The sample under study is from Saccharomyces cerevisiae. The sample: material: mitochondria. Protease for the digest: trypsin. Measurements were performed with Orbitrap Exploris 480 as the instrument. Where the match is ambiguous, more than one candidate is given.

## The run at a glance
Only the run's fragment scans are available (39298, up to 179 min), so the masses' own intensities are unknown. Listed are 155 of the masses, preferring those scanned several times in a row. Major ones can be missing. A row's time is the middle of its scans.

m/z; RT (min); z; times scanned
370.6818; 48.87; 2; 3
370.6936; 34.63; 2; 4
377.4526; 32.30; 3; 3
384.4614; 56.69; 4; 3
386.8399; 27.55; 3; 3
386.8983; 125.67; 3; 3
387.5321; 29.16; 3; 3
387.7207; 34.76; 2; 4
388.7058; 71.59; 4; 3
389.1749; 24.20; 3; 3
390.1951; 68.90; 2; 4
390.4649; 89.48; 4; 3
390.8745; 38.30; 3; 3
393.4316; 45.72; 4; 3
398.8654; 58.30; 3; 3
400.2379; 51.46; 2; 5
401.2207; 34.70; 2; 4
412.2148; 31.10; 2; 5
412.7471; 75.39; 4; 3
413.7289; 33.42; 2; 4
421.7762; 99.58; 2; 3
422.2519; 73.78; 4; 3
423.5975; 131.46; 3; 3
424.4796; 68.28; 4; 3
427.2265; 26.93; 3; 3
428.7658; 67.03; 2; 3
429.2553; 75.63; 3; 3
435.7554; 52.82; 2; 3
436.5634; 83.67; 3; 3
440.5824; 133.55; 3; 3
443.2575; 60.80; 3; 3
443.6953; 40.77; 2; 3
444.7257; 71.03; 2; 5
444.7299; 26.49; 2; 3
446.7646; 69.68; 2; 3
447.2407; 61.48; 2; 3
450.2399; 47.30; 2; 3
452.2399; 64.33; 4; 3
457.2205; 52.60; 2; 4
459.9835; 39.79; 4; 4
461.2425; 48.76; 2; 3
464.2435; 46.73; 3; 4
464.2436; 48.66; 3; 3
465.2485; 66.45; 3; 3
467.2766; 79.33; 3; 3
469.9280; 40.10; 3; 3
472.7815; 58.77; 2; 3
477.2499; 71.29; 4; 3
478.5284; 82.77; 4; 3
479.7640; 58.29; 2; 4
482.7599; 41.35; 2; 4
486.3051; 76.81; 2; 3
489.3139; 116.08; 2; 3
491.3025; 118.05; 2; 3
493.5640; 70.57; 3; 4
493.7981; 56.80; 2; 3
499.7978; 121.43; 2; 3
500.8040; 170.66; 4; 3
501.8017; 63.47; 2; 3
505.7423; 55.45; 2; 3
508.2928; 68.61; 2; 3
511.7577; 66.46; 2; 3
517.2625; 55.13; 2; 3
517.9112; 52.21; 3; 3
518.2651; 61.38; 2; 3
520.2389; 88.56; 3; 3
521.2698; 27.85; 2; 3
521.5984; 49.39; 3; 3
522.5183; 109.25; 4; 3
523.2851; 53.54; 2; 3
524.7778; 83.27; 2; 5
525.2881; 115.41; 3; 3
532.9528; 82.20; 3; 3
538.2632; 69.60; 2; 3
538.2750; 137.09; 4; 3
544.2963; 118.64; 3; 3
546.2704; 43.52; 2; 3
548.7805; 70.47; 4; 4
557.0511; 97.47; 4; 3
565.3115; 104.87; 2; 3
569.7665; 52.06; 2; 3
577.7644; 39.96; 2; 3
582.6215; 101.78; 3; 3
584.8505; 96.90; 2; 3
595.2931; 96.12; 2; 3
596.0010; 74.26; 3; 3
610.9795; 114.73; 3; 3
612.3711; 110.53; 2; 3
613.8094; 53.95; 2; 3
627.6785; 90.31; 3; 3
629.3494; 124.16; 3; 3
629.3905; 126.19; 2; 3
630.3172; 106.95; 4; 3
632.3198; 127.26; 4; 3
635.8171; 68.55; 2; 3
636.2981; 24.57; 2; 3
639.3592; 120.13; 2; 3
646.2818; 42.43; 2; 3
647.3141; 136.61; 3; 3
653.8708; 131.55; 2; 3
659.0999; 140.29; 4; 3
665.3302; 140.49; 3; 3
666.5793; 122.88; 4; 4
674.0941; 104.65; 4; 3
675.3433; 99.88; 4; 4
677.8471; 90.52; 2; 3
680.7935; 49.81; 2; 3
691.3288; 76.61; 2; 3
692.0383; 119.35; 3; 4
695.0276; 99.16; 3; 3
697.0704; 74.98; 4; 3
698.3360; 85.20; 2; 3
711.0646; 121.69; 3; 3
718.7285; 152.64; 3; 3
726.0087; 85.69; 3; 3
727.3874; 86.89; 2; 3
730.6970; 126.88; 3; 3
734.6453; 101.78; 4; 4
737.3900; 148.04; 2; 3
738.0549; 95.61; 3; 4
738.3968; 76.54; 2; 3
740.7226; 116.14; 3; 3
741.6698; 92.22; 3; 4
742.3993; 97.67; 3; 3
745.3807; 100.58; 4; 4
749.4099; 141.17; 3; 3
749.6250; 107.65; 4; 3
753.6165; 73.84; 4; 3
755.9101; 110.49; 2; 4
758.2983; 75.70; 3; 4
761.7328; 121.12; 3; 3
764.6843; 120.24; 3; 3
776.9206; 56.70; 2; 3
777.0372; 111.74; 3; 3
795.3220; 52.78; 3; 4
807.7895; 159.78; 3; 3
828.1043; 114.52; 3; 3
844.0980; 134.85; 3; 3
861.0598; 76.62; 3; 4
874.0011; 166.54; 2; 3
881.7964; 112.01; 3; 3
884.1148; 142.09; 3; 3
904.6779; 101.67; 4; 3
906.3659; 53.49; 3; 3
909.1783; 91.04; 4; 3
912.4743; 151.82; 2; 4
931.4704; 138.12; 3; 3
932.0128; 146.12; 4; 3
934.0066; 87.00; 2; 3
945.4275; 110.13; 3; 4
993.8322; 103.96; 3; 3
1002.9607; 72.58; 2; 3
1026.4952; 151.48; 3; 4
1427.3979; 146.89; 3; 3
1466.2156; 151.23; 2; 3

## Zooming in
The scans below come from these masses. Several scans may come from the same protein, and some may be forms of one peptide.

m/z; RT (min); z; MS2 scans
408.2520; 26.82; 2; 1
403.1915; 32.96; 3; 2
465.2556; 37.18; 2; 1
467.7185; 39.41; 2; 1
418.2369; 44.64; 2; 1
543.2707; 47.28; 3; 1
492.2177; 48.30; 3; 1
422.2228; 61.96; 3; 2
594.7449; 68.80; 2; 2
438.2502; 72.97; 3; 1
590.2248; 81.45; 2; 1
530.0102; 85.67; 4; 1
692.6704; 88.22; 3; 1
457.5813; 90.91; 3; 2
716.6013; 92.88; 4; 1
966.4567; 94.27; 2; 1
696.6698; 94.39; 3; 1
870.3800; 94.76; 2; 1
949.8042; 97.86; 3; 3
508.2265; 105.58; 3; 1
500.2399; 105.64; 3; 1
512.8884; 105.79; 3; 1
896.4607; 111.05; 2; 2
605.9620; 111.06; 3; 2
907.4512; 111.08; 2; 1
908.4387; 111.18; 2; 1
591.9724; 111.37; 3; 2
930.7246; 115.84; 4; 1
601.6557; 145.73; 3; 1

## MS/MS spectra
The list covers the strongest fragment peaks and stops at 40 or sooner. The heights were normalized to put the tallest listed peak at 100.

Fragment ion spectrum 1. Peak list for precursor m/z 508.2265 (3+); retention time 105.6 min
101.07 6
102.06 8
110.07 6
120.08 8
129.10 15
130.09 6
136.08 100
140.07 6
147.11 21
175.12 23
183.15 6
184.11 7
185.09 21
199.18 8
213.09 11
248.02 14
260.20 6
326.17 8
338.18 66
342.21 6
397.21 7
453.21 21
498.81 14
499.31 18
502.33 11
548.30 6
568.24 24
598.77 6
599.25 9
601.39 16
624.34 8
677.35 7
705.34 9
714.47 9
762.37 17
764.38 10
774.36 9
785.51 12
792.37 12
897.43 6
Assigned peaks: y1 (175.12); y2 (338.18); y3 (453.21); y4 (568.24); y9++ (599.25); b2 (213.09); b3 (326.17); b6 (705.34); b7 (792.37); b7-H2O (774.36); a2 (185.09); a6 (677.35); a7 (764.38); imm. Y (136.08)
Best hit: DPIIIESYDDYR with an aluminium ion in place of three protons (+23.958 Da); the site is not settled, 0.90
Protein: Cytochrome c oxidase subunit 4, mitochondrial (COX4, P04037)

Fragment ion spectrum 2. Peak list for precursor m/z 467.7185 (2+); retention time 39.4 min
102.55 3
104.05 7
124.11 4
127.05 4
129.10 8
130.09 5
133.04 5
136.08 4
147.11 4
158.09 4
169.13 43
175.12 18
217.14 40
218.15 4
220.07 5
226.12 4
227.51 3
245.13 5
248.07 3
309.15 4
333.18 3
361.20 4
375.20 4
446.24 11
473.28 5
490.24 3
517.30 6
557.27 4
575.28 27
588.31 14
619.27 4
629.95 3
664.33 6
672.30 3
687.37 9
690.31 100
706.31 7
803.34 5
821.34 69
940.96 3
Assigned peaks: y1 (175.12); y3 (375.20); y4 (446.24); y5 (575.28); y6 (690.31); y7 (821.34); b2 (245.13); y1-NH3 (158.09); y5-H2O (557.27); y6-H2O (672.30); y7-H2O (803.34); a2 (217.14); imm. M (104.05)
Best hit: IMDEAAER, 0.99
Protein: Uncharacterized protein YBR255C-A (YBR255C-A, Q3E776)

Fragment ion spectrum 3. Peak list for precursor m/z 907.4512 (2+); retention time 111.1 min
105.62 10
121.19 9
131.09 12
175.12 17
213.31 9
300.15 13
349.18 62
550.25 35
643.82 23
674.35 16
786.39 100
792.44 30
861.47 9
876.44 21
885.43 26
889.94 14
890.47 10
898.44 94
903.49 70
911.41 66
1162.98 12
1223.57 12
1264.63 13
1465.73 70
Assigned peaks: y1 (175.12); y3 (349.18); y6 (674.35); y8 (903.49); y14++ (786.39); b3 (300.15); b5 (550.25); b8 (911.41); b13 (1465.73); parent-H2O++ (898.44)
Best hit: LEGIDVFDTKPLDSSR with a sodium ion in place of a proton (+21.982 Da) (unlocalised), 0.40; alternatively something unlisted, 0.60
Protein: Cytochrome c oxidase subunit 4, mitochondrial (COX4, P04037), if the peptide is right

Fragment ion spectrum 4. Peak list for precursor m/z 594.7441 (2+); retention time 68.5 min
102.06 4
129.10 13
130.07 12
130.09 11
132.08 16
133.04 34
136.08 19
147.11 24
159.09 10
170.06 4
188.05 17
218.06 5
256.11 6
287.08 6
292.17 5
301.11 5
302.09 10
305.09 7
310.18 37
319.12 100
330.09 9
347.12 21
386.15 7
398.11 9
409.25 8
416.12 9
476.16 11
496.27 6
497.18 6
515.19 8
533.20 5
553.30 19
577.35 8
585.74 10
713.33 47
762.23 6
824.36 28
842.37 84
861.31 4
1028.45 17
Assigned peaks: y1 (147.11); y2 (310.18); y3 (409.25); y4 (496.27); y5 (553.30); y6 (713.33); y7 (842.37); y8 (1028.45); b2 (347.12); b3 (476.16); y1-H2O (129.10); y1-NH3 (130.09); y2-H2O (292.17); y7-H2O (824.36); b6-H2O (762.23); b7-H2O (861.31); a1 (133.04); a2 (319.12); parent-H2O++ (585.74); internal C[+57.0215]G (218.06); internal C[+57.0215]GS-H2O (287.08); internal C[+57.0215]GS (305.09); imm. E (102.06); imm. Y (136.08); imm. W (159.09)
Best hit: C[+57.0215]WEC[+57.0215]GSVYK, 0.99
Protein: Cytochrome c oxidase subunit 4, mitochondrial (COX4, P04037)

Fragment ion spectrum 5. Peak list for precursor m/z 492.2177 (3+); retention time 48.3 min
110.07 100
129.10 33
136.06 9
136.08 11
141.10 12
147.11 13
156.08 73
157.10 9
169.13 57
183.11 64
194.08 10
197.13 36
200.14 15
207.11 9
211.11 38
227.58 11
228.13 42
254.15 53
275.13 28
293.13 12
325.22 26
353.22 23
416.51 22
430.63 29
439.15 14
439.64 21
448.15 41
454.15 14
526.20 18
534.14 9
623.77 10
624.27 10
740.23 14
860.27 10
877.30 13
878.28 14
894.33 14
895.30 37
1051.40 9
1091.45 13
Assigned peaks: nothing assigned
Best hit: none found

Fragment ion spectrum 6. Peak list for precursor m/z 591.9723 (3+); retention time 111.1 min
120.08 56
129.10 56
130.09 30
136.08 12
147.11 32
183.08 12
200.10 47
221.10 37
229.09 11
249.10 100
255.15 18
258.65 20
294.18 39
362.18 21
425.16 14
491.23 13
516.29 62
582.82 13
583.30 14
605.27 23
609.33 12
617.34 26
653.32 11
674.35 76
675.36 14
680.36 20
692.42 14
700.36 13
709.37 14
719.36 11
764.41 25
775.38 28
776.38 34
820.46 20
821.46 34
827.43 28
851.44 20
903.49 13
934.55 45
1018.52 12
Assigned peaks: y6 (674.35); y8 (903.49); y9 (1018.52); y10++ (583.30); b6 (609.33); imm. F (120.08)
Best hit: LEGID[-18.0106]VFDTKPLDSSR, 0.25; alternatively LE[-18.0106]GIDVFDTKPLDSSR, 0.15; alternatively something unlisted, 0.60
Protein: Cytochrome c oxidase subunit 4, mitochondrial (COX4, P04037), if the peptide is right

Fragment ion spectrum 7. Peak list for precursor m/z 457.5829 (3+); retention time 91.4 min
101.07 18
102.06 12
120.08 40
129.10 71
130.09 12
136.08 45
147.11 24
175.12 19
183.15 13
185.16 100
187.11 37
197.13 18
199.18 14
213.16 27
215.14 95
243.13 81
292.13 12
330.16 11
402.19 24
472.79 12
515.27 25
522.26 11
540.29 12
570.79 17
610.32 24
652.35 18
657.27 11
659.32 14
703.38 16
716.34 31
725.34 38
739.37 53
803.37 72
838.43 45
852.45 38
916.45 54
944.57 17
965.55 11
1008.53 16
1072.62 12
Assigned peaks: y1 (147.11); y4 (522.26); y5 (659.32); y5++ (330.16); y6 (716.34); y7 (803.37); y7++ (402.19); y8 (916.45); y9++ (515.27); b2 (213.16); y1-H2O (129.10); y1-NH3 (130.09); y7-CH4SO (739.37); y8-CH4SO (852.45); y10-H2O++ (570.79); a2 (185.16); imm. E (102.06)
Best hit: VLEILSGHDM[+15.9949]IK, 0.99
Protein: Altered inheritance of mitochondria protein 39, mitochondrial (AIM39, Q08223)

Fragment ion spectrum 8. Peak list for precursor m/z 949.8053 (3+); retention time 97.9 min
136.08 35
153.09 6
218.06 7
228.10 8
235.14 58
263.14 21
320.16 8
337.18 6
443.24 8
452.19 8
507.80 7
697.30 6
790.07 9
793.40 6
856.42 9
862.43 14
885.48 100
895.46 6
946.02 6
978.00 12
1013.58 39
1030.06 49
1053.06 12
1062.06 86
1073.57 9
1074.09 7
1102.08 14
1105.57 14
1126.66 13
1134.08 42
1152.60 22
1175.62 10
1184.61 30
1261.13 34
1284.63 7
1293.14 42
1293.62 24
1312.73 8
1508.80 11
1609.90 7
Assigned peaks: y8 (885.48); y8++ (443.24); y9 (1013.58); y10 (1126.66); y11 (1312.73); y17++ (978.00); y19++ (1062.06); y20++ (1105.57); y21++ (1134.08); y22++ (1184.61); y24++ (1293.14); y24+++ (862.43); b2 (263.14); b3 (320.16); y14-CH4SO (1609.90); y19-CH4SO++ (1030.06); y19-H2O++ (1053.06); y20-CH4SO++ (1073.57); y21-CH4SO++ (1102.08); y22-CH4SO++ (1152.60); y24-CH4SO++ (1261.13); y24-NH3++ (1284.63); a2 (235.14); internal GC[+57.0215] (218.06); imm. Y (136.08)
Best hit: YVGC[+57.0215]TGSPAGSHTIM[+15.9949]WLKPTVNEVAR, 0.90
Protein: Cytochrome c oxidase subunit 4, mitochondrial (COX4, P04037)

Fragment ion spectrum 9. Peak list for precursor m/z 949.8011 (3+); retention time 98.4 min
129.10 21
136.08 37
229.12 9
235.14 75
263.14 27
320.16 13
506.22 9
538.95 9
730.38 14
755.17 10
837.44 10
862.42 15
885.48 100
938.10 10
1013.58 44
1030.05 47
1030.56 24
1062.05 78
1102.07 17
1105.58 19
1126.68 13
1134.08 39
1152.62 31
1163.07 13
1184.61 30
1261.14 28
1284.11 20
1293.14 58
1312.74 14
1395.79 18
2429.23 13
The same precursor as scan 8. Shared peaks include scan 8's y9, y11, y19++, y20++, y21++, y22++, y24++ and y24+++.
Assigned peaks: y8 (885.48); y9 (1013.58); y11 (1312.74); y19++ (1062.05); y20++ (1105.58); y21++ (1134.08); y22++ (1184.61); y24++ (1293.14); y24+++ (862.42); b2 (263.14); b3 (320.16); y4-NH3++ (229.12); y24-CH4SO++ (1261.14); a2 (235.14); imm. Y (136.08)
Best hit: YVGC[+57.0215]TGSPAGSHTIM[+15.9949]WLKPTVNEVAR, 0.90
Protein: Cytochrome c oxidase subunit 4, mitochondrial (COX4, P04037)

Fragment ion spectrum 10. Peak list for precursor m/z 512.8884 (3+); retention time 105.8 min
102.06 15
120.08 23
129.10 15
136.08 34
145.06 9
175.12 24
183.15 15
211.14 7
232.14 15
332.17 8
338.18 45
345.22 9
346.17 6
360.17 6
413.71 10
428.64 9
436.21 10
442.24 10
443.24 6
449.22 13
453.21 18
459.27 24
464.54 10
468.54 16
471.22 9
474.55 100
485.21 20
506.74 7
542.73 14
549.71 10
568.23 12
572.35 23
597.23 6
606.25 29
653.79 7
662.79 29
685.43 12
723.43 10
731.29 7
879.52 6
Relative to scan 1, the neutral mass is about 13.99 Da heavier. The peaks in common include that scan's y1, y2, y3 and y4. Moved by the same mass, divided by the ion's charge: scan 1's y9++ to 606.25.
Assigned peaks: y1 (175.12); y2 (338.18); y3 (453.21); y4 (568.23); y5 (731.29); y8++ (549.71); y9++ (606.25); y10++ (662.79); y11+++ (474.55); y10-H2O++ (653.79); imm. Y (136.08)
Best hit: DPIIIESYDDYR with a calcium ion in place of two protons (+37.947 Da) (unlocalised), 0.90
Protein: Cytochrome c oxidase subunit 4, mitochondrial (COX4, P04037)

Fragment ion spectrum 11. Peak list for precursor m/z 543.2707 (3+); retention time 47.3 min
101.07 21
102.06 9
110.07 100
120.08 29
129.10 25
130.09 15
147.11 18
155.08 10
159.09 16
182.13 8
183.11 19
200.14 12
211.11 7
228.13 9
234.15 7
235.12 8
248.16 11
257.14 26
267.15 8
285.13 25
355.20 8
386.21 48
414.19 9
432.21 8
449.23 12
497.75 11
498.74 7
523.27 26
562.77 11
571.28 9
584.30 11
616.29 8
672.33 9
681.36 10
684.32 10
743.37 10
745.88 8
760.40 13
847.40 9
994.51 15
Assigned peaks: y1 (147.11); y2 (248.16); y6 (760.40); y7++ (449.23); y8 (994.51); y8++ (497.75); y11++ (672.33); y12++ (745.88); b2 (285.13); b3 (432.21); b8++ (498.74); b9++ (562.77); y1-H2O (129.10); y1-NH3 (130.09); y6-NH3 (743.37); b3-H2O (414.19); b5-H2O (616.29); a2 (257.14); imm. Q (101.07); imm. H (110.07); imm. F (120.08)
Best hit: HFFTTPHQQQQTK, 0.99
Protein: Altered inheritance of mitochondria protein 39, mitochondrial (AIM39, Q08223)

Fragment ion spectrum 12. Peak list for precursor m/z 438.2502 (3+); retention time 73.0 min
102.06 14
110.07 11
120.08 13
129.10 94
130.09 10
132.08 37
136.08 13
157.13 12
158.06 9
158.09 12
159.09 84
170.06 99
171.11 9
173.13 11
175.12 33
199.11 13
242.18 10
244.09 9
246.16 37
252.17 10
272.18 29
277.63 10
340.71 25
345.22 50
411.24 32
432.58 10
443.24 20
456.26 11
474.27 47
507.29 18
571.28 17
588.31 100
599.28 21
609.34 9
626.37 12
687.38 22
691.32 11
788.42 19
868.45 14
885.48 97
Assigned peaks: y1 (175.12); y2 (246.16); y3 (345.22); y4 (474.27); y5 (588.31); y6 (687.38); y7 (788.42); y8 (885.48); y8++ (443.24); y9++ (507.29); b5 (626.37); y1-NH3 (158.09); y4-H2O (456.26); y5-NH3 (571.28); y8-NH3 (868.45); b3-NH3 (411.24); b5-NH3 (609.34); a2 (272.18); parent-NH3+++ (432.58); internal VA (171.11); internal PT (199.11); internal LK (242.18); internal NE (244.09); imm. E (102.06); imm. W (159.09)
Best hit: WLKPTVNEVAR, 0.99
Protein: Cytochrome c oxidase subunit 4, mitochondrial (COX4, P04037)

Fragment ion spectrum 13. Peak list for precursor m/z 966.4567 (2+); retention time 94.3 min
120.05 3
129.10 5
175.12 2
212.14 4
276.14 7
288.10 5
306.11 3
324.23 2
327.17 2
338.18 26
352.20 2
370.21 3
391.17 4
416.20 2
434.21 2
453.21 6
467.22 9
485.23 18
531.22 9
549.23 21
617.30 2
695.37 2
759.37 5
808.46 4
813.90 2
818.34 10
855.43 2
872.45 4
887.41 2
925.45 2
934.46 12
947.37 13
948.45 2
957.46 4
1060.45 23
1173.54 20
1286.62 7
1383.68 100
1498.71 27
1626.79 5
Compared with scan 10, the neutral mass is about 395.26 Da heavier. Shared peaks include that scan's y1, y2 and y3.
Assigned peaks: y1 (175.12); y2 (338.18); y3 (453.21); y6 (818.34); y7 (947.37); y8 (1060.45); y9 (1173.54); y10 (1286.62); y11 (1383.68); y12 (1498.71); y13 (1626.79); y13++ (813.90); b3 (306.11); b4 (434.21); b5 (549.23); b7 (759.37); b8 (872.45); b3-H2O (288.10); b4-H2O (416.20); b5-CH4SO (485.23); b5-H2O (531.22); b7-CH4SO (695.37); b8-CH4SO (808.46); b8-NH3 (855.43); parent-CH4SO++ (934.46); parent-H2O++ (957.46); internal M[+15.9949]K (276.14); internal PII (324.23); internal M[+15.9949]KD (391.17)
Best hit: GTM[+15.9949]KDPIIIESYDDYR, 0.99
Protein: Cytochrome c oxidase subunit 4, mitochondrial (COX4, P04037)

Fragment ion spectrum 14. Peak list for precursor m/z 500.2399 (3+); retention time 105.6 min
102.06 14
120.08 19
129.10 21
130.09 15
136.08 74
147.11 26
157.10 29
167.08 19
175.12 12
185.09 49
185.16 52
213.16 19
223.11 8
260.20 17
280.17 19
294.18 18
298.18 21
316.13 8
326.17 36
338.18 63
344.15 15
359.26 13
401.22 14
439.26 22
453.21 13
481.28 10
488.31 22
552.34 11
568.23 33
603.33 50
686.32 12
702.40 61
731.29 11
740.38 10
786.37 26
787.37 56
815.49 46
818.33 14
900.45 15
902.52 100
Relative to scan 1, this peptide measures about 23.96 Da lighter. The peaks in common include that scan's b3, y1, y2, y3 and y4.
Assigned peaks: y1 (175.12); y2 (338.18); y3 (453.21); y4 (568.23); y5 (731.29); y6 (818.33); b3 (326.17); b4 (439.26); b5 (552.34); a2 (185.09); a3 (298.18); imm. E (102.06); imm. Y (136.08)
Best hit: DPIIIESYDDYR, 0.99
Protein: Cytochrome c oxidase subunit 4, mitochondrial (COX4, P04037)

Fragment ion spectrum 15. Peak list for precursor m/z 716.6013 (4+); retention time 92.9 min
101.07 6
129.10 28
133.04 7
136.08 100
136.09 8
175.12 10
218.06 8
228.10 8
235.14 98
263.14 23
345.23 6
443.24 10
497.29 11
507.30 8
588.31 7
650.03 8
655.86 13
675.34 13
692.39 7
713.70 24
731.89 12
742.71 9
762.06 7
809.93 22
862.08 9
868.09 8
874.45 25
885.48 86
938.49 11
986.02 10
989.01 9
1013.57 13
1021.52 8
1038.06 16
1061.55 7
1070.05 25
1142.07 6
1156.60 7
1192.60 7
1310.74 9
Assigned peaks: y1 (175.12); y3 (345.23); y5 (588.31); y8 (885.48); y8++ (443.24); y9 (1013.57); y9++ (507.30); y17++ (986.02); y18++ (1021.52); y19++ (1070.05); y19+++ (713.70); y20+++ (742.71); y21++ (1142.07); y22++ (1192.60); b2 (263.14); y19-NH3++ (1061.55); a2 (235.14); internal GC[+57.0215] (218.06); imm. C(cam) (133.04); imm. Y (136.08)
Best hit: YVGC[+57.0215]TGSPAGSHTIM[+31.9898]WLKPTVNEVAR, 0.25; alternatively YVGC[+57.0215]TGSPAGSHTIMW[+31.9898]LKPTVNEVAR, 0.15; alternatively something unlisted, 0.60
Protein: Cytochrome c oxidase subunit 4, mitochondrial (COX4, P04037), if the peptide is right

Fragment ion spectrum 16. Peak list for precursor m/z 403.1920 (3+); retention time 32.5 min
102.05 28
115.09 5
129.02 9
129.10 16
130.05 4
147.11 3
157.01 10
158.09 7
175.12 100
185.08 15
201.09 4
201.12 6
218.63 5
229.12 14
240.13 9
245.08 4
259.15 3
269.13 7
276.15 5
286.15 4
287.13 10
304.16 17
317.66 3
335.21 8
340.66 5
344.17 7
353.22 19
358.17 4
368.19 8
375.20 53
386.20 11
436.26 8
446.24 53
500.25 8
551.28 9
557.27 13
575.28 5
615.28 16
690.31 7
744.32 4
Relative to scan 2, the neutral mass is about 273.13 Da heavier. Shared peaks include scan 2's y1, y3, y4, y5 and y6.
Assigned peaks: y1 (175.12); y2 (304.16); y3 (375.20); y4 (446.24); y5 (575.28); y6 (690.31); y1-NH3 (158.09); y2-H2O (286.15); y2-NH3 (287.13); y3-NH3 (358.17); y5-H2O (557.27); b2-H2O (240.13); b3-H2O (353.22); b4-H2O (500.25); b5-H2O (615.28); b6-H2O (744.32); a1 (102.05); internal EA (201.09); internal DE (245.08)
Best hit: EKIM[+15.9949]DEAAER, 0.99
Protein: Uncharacterized protein YBR255C-A (YBR255C-A, Q3E776)

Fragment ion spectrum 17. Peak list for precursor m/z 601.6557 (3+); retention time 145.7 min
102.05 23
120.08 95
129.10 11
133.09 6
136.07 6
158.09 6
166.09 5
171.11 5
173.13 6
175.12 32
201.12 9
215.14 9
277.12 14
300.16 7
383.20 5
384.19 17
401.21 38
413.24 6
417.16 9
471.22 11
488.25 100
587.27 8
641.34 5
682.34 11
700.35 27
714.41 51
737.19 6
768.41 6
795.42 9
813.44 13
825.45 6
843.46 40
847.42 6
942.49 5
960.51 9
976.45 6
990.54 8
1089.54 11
Assigned peaks: y1 (175.12); y3 (401.21); y4 (488.25); y6 (714.41); y7 (843.46); y8 (990.54); b2 (171.11); b4 (413.24); b7 (700.35); b8 (813.44); b9 (960.51); b10 (1089.54); y1-NH3 (158.09); y3-H2O (383.20); y3-NH3 (384.19); y4-NH3 (471.22); y7-H2O (825.45); b7-H2O (682.34); b8-H2O (795.42); b9-H2O (942.49); internal IS-CO (173.13); internal IS (201.12); internal FE (277.12); internal GLE (300.16); internal ETAD (417.16); imm. E (102.05); imm. F (120.08)
Best hit: IGLETADLFEIISPER, 0.99
Protein: Altered inheritance of mitochondria protein 39, mitochondrial (AIM39, Q08223)

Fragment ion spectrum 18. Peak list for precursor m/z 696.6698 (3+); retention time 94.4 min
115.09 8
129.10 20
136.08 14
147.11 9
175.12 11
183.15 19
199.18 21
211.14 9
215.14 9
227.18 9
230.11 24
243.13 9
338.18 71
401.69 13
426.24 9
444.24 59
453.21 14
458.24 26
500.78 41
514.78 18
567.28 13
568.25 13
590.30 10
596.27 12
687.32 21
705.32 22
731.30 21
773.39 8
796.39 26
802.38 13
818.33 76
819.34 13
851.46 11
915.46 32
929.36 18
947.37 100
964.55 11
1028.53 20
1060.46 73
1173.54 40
Against scan 13, this peptide measures about 156.09 Da heavier. The peaks in common include scan 13's y1, y2, y3, y6, y7, y8 and y9. Moved by the same mass: scan 13's b4 to 590.30 (b5 here), b5 to 705.32 (b6 here), b7 to 915.46 (b8 here), b8 to 1028.53 (b9 here).
Assigned peaks: y1 (175.12); y2 (338.18); y3 (453.21); y4 (568.25); y5 (731.30); y6 (818.33); y7 (947.37); y8 (1060.46); y9 (1173.54); b5 (590.30); b6 (705.32); b7 (802.38); b7++ (401.69); b8 (915.46); b8++ (458.24); b9 (1028.53); b9++ (514.78); y7-H2O (929.36); b6-H2O (687.32); b9-CH4SO (964.55); internal PI-CO (183.15); internal II-CO (199.18); internal PI (211.14); internal IE-CO (215.14); internal II (227.18); internal IE (243.13); imm. Y (136.08)
Best hit: KGTM[+15.9949]K[+27.9949]DPIIIESYDDYR, 0.70; alternatively [+27.9949]-KGTM[+15.9949]KDPIIIESYDDYR, 0.10; alternatively K[+27.9949]GTM[+15.9949]KDPIIIESYDDYR, 0.05
Protein: Cytochrome c oxidase subunit 4, mitochondrial (COX4, P04037)

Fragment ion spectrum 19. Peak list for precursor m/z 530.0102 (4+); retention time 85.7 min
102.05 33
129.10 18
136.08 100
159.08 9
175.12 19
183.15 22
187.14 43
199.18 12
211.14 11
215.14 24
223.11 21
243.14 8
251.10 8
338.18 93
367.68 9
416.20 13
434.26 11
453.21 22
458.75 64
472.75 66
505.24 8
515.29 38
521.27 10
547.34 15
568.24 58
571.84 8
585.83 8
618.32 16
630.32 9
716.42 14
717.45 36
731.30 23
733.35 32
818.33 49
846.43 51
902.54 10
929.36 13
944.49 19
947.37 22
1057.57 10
Against scan 13, this peptide measures about 185.11 Da heavier. Recurring here: that scan's y1, y2, y3, y6 and y7. Moved by the same mass: scan 13's b7 to 944.49 (b8 here), b8 to 1057.57 (b9 here).
Assigned peaks: y1 (175.12); y2 (338.18); y3 (453.21); y4 (568.24); y5 (731.30); y6 (818.33); y7 (947.37); b6++ (367.68); b7++ (416.20); b8 (944.49); b8++ (472.75); b9 (1057.57); b10++ (585.83); y7-H2O (929.36); internal GT (159.08); internal PI-CO (183.15); internal PI (211.14); internal IE-CO (215.14); internal SY-CO (223.11); internal IE (243.14); internal SY (251.10); imm. E (102.05); imm. Y (136.08)
Best hit: KGTM[+15.9949]K[+57.0215]DPIIIESYDDYR, 0.60; alternatively K[+57.0215]GTM[+15.9949]KDPIIIESYDDYR, 0.05; alternatively something unlisted, 0.35
Protein: Cytochrome c oxidase subunit 4, mitochondrial (COX4, P04037), if the peptide is right

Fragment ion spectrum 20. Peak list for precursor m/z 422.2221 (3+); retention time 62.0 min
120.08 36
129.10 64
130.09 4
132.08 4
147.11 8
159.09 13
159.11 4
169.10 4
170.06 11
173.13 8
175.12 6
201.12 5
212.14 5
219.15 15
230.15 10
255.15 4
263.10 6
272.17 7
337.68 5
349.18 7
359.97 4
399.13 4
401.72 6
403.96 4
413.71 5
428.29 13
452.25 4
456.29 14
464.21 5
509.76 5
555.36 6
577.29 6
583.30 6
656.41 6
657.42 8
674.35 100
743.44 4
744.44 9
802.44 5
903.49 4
Assigned peaks: y1 (175.12); y3 (349.18); y4 (464.21); y5 (577.29); y6 (674.35); y6++ (337.68); y7 (802.44); y7++ (401.72); y8 (903.49); y8++ (452.25); y9++ (509.76); y10++ (583.30); a2 (219.15); internal TK-H2O (212.14); internal TK (230.15); internal FD (263.10); imm. F (120.08)
Best hit: VFDTKPLDSSR, 0.99
Protein: Cytochrome c oxidase subunit 4, mitochondrial (COX4, P04037)

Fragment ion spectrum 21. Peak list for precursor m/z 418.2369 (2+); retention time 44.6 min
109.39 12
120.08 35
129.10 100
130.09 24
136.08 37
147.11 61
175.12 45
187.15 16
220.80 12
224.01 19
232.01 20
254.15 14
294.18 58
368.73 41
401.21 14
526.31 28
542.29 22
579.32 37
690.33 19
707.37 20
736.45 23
Assigned peaks: y1 (147.11); y2 (294.18); y5 (579.32); y6 (707.37); b5 (542.29); y1-H2O (129.10); y1-NH3 (130.09); imm. F (120.08)
Best hit: KQGLDFK, 0.98
Protein: Dihydrolipoyl dehydrogenase, mitochondrial (LPD1, P09624)

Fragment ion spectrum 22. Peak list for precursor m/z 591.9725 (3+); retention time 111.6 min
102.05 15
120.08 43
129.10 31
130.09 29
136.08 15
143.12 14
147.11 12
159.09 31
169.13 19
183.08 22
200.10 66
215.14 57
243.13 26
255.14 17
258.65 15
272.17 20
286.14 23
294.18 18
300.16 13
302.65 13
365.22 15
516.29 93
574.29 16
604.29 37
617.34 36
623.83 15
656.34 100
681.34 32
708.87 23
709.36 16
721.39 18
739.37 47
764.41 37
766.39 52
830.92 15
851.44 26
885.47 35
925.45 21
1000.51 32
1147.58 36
Assigned peaks: y6 (656.34); y8 (885.47); y9 (1000.51); y10 (1147.58); y10++ (574.29); y11++ (623.83); y12++ (681.34); y14++ (766.39); y15++ (830.92); b2 (243.13); b3 (300.16); a2 (215.14); internal GID (286.14); imm. E (102.05); imm. F (120.08)
Best hit: LEGIDVFDTKPLD[-18.0106]SSR, 0.35; alternatively LEGIDVFDTKPLDS[-18.0106]SR, 0.25; alternatively LEGIDVFDTKPLDSS[-18.0106]R, 0.25
Protein: Cytochrome c oxidase subunit 4, mitochondrial (COX4, P04037)

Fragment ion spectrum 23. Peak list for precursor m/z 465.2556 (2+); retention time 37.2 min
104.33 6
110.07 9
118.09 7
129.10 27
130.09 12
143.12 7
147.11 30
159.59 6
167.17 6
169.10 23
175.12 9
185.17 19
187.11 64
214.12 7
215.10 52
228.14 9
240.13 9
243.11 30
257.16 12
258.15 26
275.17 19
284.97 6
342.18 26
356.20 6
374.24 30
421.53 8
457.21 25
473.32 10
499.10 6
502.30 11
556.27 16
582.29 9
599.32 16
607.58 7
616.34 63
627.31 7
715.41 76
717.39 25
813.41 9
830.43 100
Assigned peaks: y1 (147.11); y2 (275.17); y3 (374.24); y4 (502.30); y5 (616.34); y6 (715.41); y7 (830.43); b2 (215.10); b5 (556.27); y1-H2O (129.10); y1-NH3 (130.09); y2-H2O (257.16); y2-NH3 (258.15); y5-NH3 (599.32); y7-NH3 (813.41); a2 (187.11); internal VN (214.12); internal QV (228.14); internal NQ (243.11); internal VNQ (342.18); internal DVNQ (457.21)
Best hit: VDVNQVQK, 0.99
Protein: Altered inheritance of mitochondria protein 39, mitochondrial (AIM39, Q08223)

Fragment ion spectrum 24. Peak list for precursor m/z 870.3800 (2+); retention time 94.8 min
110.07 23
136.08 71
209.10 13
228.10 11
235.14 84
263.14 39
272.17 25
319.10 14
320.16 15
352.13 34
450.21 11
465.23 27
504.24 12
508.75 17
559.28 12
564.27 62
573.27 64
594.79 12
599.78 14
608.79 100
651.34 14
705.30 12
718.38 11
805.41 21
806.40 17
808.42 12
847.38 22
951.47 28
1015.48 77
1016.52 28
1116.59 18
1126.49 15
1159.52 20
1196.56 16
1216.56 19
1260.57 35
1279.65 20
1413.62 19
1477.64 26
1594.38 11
Assigned peaks: y2 (352.13); y7 (847.38); y11 (1159.52); y12 (1260.57); y14 (1477.64); b2 (263.14); b3 (320.16); y9-CH4SO (951.47); a2 (235.14); internal PAGSH (450.21); imm. H (110.07); imm. Y (136.08)
Best hit: YVGC[+57.0215]TGSPAGSHTIM[+15.9949]W, 0.70; alternatively YVGC[+57.0215]TGSPAGSHTIMW[+15.9949], 0.15
Protein: Cytochrome c oxidase subunit 4, mitochondrial (COX4, P04037)

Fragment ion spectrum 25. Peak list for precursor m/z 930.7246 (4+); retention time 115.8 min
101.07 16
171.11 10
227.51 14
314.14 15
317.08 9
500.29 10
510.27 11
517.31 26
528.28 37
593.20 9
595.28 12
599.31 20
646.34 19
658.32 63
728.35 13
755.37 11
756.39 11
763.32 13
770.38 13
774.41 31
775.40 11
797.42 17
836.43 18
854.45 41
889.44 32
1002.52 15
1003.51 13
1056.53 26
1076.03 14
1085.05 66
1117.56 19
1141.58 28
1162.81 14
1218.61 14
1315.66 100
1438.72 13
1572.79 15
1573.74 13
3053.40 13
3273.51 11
Assigned peaks: y5 (517.31); y6 (646.34); y7 (774.41); y8 (889.44); y9 (1002.52); y10 (1117.56); y11 (1218.61); y12 (1315.66); y12++ (658.32); y15 (1572.79); y20++ (1056.53); y21++ (1085.05); y22++ (1141.58); b5 (528.28); b6 (599.31); b7 (728.35); b14 (1438.72); y5-NH3 (500.29); y7-H2O (756.39); y21-H2O++ (1076.03); b5-H2O (510.27); internal IG (171.11); internal PTD (314.14); imm. Q (101.07)
Best hit: TAQNLAEVNGPETLIGPGAK[+57.0215]EGTVPTDLDQETGLAR, 0.35; alternatively something unlisted, 0.65
Protein: Cytochrome c oxidase subunit 4, mitochondrial (COX4, P04037), if the peptide is right

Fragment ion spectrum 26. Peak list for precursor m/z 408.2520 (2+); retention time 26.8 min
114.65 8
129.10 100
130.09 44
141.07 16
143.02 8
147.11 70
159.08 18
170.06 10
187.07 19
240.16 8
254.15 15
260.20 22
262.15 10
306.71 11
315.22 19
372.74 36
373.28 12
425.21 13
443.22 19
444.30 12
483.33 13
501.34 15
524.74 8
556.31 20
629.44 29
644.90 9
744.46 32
Assigned peaks: y1 (147.11); y2 (260.20); y3 (373.28); y4 (501.34); y5 (629.44); y5++ (315.22); y6 (744.46); y6++ (372.74); b2 (187.07); b4 (443.22); b5 (556.31); y1-H2O (129.10); y1-NH3 (130.09); y4-H2O (483.33); y5-NH3++ (306.71); b4-H2O (425.21); a2 (159.08)
Best hit: ADKQLLK, 0.99
Protein: Uncharacterized protein YBR255C-A (YBR255C-A, Q3E776)

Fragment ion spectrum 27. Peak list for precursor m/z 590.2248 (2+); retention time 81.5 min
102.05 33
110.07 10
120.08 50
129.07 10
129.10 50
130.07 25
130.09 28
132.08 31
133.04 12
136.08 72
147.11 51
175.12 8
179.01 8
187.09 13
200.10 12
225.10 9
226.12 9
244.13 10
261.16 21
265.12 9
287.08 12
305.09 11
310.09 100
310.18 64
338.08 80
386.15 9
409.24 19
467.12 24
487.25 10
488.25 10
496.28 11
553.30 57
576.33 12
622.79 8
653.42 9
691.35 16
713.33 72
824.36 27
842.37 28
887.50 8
Against scan 4, the neutral mass is about 9.04 Da lighter. Shared peaks include that scan's y1, y2, y3, y4, y5, y6 and y7. Shifted by that mass: scan 4's b2 to 338.08, b3 to 467.12.
Assigned peaks: y1 (147.11); y2 (310.18); y3 (409.24); y4 (496.28); y5 (553.30); y6 (713.33); y7 (842.37); b2 (338.08); b3 (467.12); y1-H2O (129.10); y1-NH3 (130.09); y7-H2O (824.36); a2 (310.09); internal GSV-H2O (226.12); internal GSV (244.13); internal C[+57.0215]GS-H2O (287.08); internal C[+57.0215]GS (305.09); imm. E (102.05); imm. C(cam) (133.04); imm. Y (136.08)
Best hit: C[+47.9847]WEC[+57.0215]GSVYK, 0.85; alternatively something unlisted, 0.15
Protein: Cytochrome c oxidase subunit 4, mitochondrial (COX4, P04037)

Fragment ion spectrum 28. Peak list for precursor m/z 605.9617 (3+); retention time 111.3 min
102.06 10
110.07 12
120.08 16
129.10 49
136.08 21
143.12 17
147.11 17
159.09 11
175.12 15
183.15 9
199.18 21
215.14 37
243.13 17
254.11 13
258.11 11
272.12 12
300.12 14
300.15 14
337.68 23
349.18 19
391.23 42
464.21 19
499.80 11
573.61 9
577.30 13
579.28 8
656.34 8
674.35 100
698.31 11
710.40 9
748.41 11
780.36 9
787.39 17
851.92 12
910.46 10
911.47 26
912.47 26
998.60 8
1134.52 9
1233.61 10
Assigned peaks: y1 (175.12); y3 (349.18); y4 (464.21); y5 (577.30); y6 (674.35); y6++ (337.68); b2 (243.13); b3 (300.15); y6-H2O (656.34); a2 (215.14); imm. E (102.06); imm. F (120.08)
Best hit: LEGIDVFDTKPLDSSR with an aluminium ion in place of three protons (+23.958 Da) (unlocalised), 0.40; alternatively something unlisted, 0.60
Protein: Cytochrome c oxidase subunit 4, mitochondrial (COX4, P04037), if the peptide is right

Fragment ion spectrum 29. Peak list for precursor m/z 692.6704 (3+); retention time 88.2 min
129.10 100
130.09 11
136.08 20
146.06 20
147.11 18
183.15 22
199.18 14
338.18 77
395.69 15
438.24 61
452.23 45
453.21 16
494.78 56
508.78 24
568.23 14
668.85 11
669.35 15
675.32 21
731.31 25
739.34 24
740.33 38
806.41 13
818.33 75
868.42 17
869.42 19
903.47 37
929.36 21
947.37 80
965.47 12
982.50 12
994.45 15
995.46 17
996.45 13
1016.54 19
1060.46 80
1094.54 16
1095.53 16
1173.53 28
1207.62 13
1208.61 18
Against scan 14, this peptide measures about 577.29 Da heavier. The peaks in common include scan 14's y2, y3, y4, y5 and y6. Moved by the same mass: scan 14's b3 to 903.47 (b8 here), b4 to 1016.54 (b9 here).
Assigned peaks: y2 (338.18); y3 (453.21); y4 (568.23); y5 (731.31); y6 (818.33); y7 (947.37); y8 (1060.46); y9 (1173.53); b7++ (395.69); b8 (903.47); b8++ (452.23); b9 (1016.54); b9++ (508.78); y7-H2O (929.36); b6-H2O (675.32); imm. Y (136.08)
Best hit: KGTM[+31.9898]KDPIIIESYDDYR, 0.85; alternatively something unlisted, 0.15
Protein: Cytochrome c oxidase subunit 4, mitochondrial (COX4, P04037)

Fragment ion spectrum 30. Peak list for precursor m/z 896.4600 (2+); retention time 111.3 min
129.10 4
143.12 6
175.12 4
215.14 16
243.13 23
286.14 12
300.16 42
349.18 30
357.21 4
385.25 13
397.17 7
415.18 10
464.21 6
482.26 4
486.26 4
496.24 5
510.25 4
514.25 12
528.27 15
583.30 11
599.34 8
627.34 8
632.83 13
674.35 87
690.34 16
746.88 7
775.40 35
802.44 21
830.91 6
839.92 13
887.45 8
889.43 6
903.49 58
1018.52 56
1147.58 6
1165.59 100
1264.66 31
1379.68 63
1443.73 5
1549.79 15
Compared with scan 20, the neutral mass is about 527.26 Da heavier. Shared peaks include that scan's y1, y3, y4, y6, y7, y8 and y10++.
Assigned peaks: y1 (175.12); y3 (349.18); y4 (464.21); y6 (674.35); y7 (802.44); y8 (903.49); y9 (1018.52); y10 (1165.59); y10++ (583.30); y11 (1264.66); y11++ (632.83); y12 (1379.68); y12++ (690.34); y13++ (746.88); y14 (1549.79); y14++ (775.40); y15++ (839.92); b2 (243.13); b3 (300.16); b5 (528.27); b6 (627.34); b8 (889.43); b13 (1443.73); y10-H2O (1147.58); y15-H2O++ (830.91); b5-H2O (510.25); a2 (215.14); a6 (599.34); parent-H2O++ (887.45); internal GID (286.14); internal EGID (415.18)
Best hit: LEGIDVFDTKPLDSSR, 0.99
Protein: Cytochrome c oxidase subunit 4, mitochondrial (COX4, P04037)

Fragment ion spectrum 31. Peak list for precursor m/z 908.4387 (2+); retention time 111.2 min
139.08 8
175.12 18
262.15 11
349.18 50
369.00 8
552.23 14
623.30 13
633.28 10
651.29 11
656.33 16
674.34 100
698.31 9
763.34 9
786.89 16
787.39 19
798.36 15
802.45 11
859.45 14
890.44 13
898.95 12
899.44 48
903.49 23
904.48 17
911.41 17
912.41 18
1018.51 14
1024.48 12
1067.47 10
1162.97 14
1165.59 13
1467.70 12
Against scan 30, this peptide measures about 23.96 Da heavier. Shared peaks include that scan's y1, y3, y6, y7, y8, y9 and y10. Shifted by that mass: that scan's b5 to 552.23, b6 to 651.29, b13 to 1467.70.
Assigned peaks: y1 (175.12); y2 (262.15); y3 (349.18); y6 (674.34); y7 (802.45); y8 (903.49); y9 (1018.51); y10 (1165.59); b5 (552.23); b6 (651.29); b7 (798.36); b13 (1467.70); y6-H2O (656.33); b6-H2O (633.28); a6 (623.30); parent-H2O++ (899.44)
Best hit: LEGIDVFDTKPLDSSR + an aluminium ion in place of three protons (+23.958 Da) (site open), 0.90
Protein: Cytochrome c oxidase subunit 4, mitochondrial (COX4, P04037)

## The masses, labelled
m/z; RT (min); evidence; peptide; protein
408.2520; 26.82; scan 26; ADKQLLK; YBR255C-A
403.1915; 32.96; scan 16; EKIM[+15.9949]DEAAER; YBR255C-A
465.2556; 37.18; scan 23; VDVNQVQK; AIM39
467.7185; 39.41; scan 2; IMDEAAER; YBR255C-A
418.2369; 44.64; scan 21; KQGLDFK; LPD1
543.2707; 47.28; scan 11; HFFTTPHQQQQTK; AIM39
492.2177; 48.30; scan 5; unknown; -
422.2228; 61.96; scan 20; VFDTKPLDSSR; COX4
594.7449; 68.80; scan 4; C[+57.0215]WEC[+57.0215]GSVYK; COX4
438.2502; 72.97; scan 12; WLKPTVNEVAR; COX4
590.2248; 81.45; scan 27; C[+47.9847]WEC[+57.0215]GSVYK; COX4
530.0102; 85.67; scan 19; KGTM[+15.9949]K[+57.0215]DPIIIESYDDYR (uncertain); COX4, if the peptide is right
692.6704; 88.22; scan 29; KGTM[+31.9898]KDPIIIESYDDYR; COX4
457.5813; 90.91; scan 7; VLEILSGHDM[+15.9949]IK; AIM39
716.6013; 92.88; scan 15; YVGC[+57.0215]TGSPAGSHTIM[+31.9898]WLKPTVNEVAR (only a guess); COX4, if the peptide is right
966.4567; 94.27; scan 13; GTM[+15.9949]KDPIIIESYDDYR; COX4
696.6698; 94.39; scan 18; KGTM[+15.9949]K[+27.9949]DPIIIESYDDYR (site uncertain); COX4
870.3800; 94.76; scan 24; YVGC[+57.0215]TGSPAGSHTIM[+15.9949]W (site uncertain); COX4
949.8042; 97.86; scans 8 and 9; YVGC[+57.0215]TGSPAGSHTIM[+15.9949]WLKPTVNEVAR; COX4
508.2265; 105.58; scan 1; DPIIIESYDDYR and an aluminium ion in place of three protons (+23.958 Da), position not fixed by the fragments; COX4
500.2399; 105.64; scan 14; DPIIIESYDDYR; COX4
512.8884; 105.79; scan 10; DPIIIESYDDYR with a calcium ion in place of two protons (+37.947 Da); the site is not settled; COX4
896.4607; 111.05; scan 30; LEGIDVFDTKPLDSSR; COX4
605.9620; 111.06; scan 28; LEGIDVFDTKPLDSSR plus an aluminium ion in place of three protons (+23.958 Da), site not determined (only a guess); COX4, if the peptide is right
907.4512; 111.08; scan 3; LEGIDVFDTKPLDSSR + a sodium ion in place of a proton (+21.982 Da) (site open) (only a guess); COX4, if the peptide is right
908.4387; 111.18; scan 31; LEGIDVFDTKPLDSSR, carrying an aluminium ion in place of three protons (+23.958 Da) at an undetermined site; COX4
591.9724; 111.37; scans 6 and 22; LEGIDVFDTKPLD[-18.0106]SSR (site uncertain); COX4
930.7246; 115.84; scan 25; TAQNLAEVNGPETLIGPGAK[+57.0215]EGTVPTDLDQETGLAR (only a guess); COX4, if the peptide is right
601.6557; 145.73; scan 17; IGLETADLFEIISPER; AIM39

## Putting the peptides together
- Scans 1, 4, 8, 9, 10, 12, 13, 14, 18, 20, 22, 24, 27, 29, 30 and 31: 9 peptides of Cytochrome c oxidase subunit 4, mitochondrial (COX4, P04037). These scans cover residues 75-142 of its 155 residues. Scans 3, 6, 15, 19, 25 and 28 may belong here too.
- Scans 2, 16 and 26: 3 peptides of Uncharacterized protein YBR255C-A (YBR255C-A, Q3E776). These scans cover residues 75-81 and 95-104 of its 120 residues.
- Scans 7, 11, 17 and 23: 4 peptides of Altered inheritance of mitochondria protein 39, mitochondrial (AIM39, Q08223). These scans cover residues 110-122, 206-213, 219-230 and 307-322 of its 395 residues.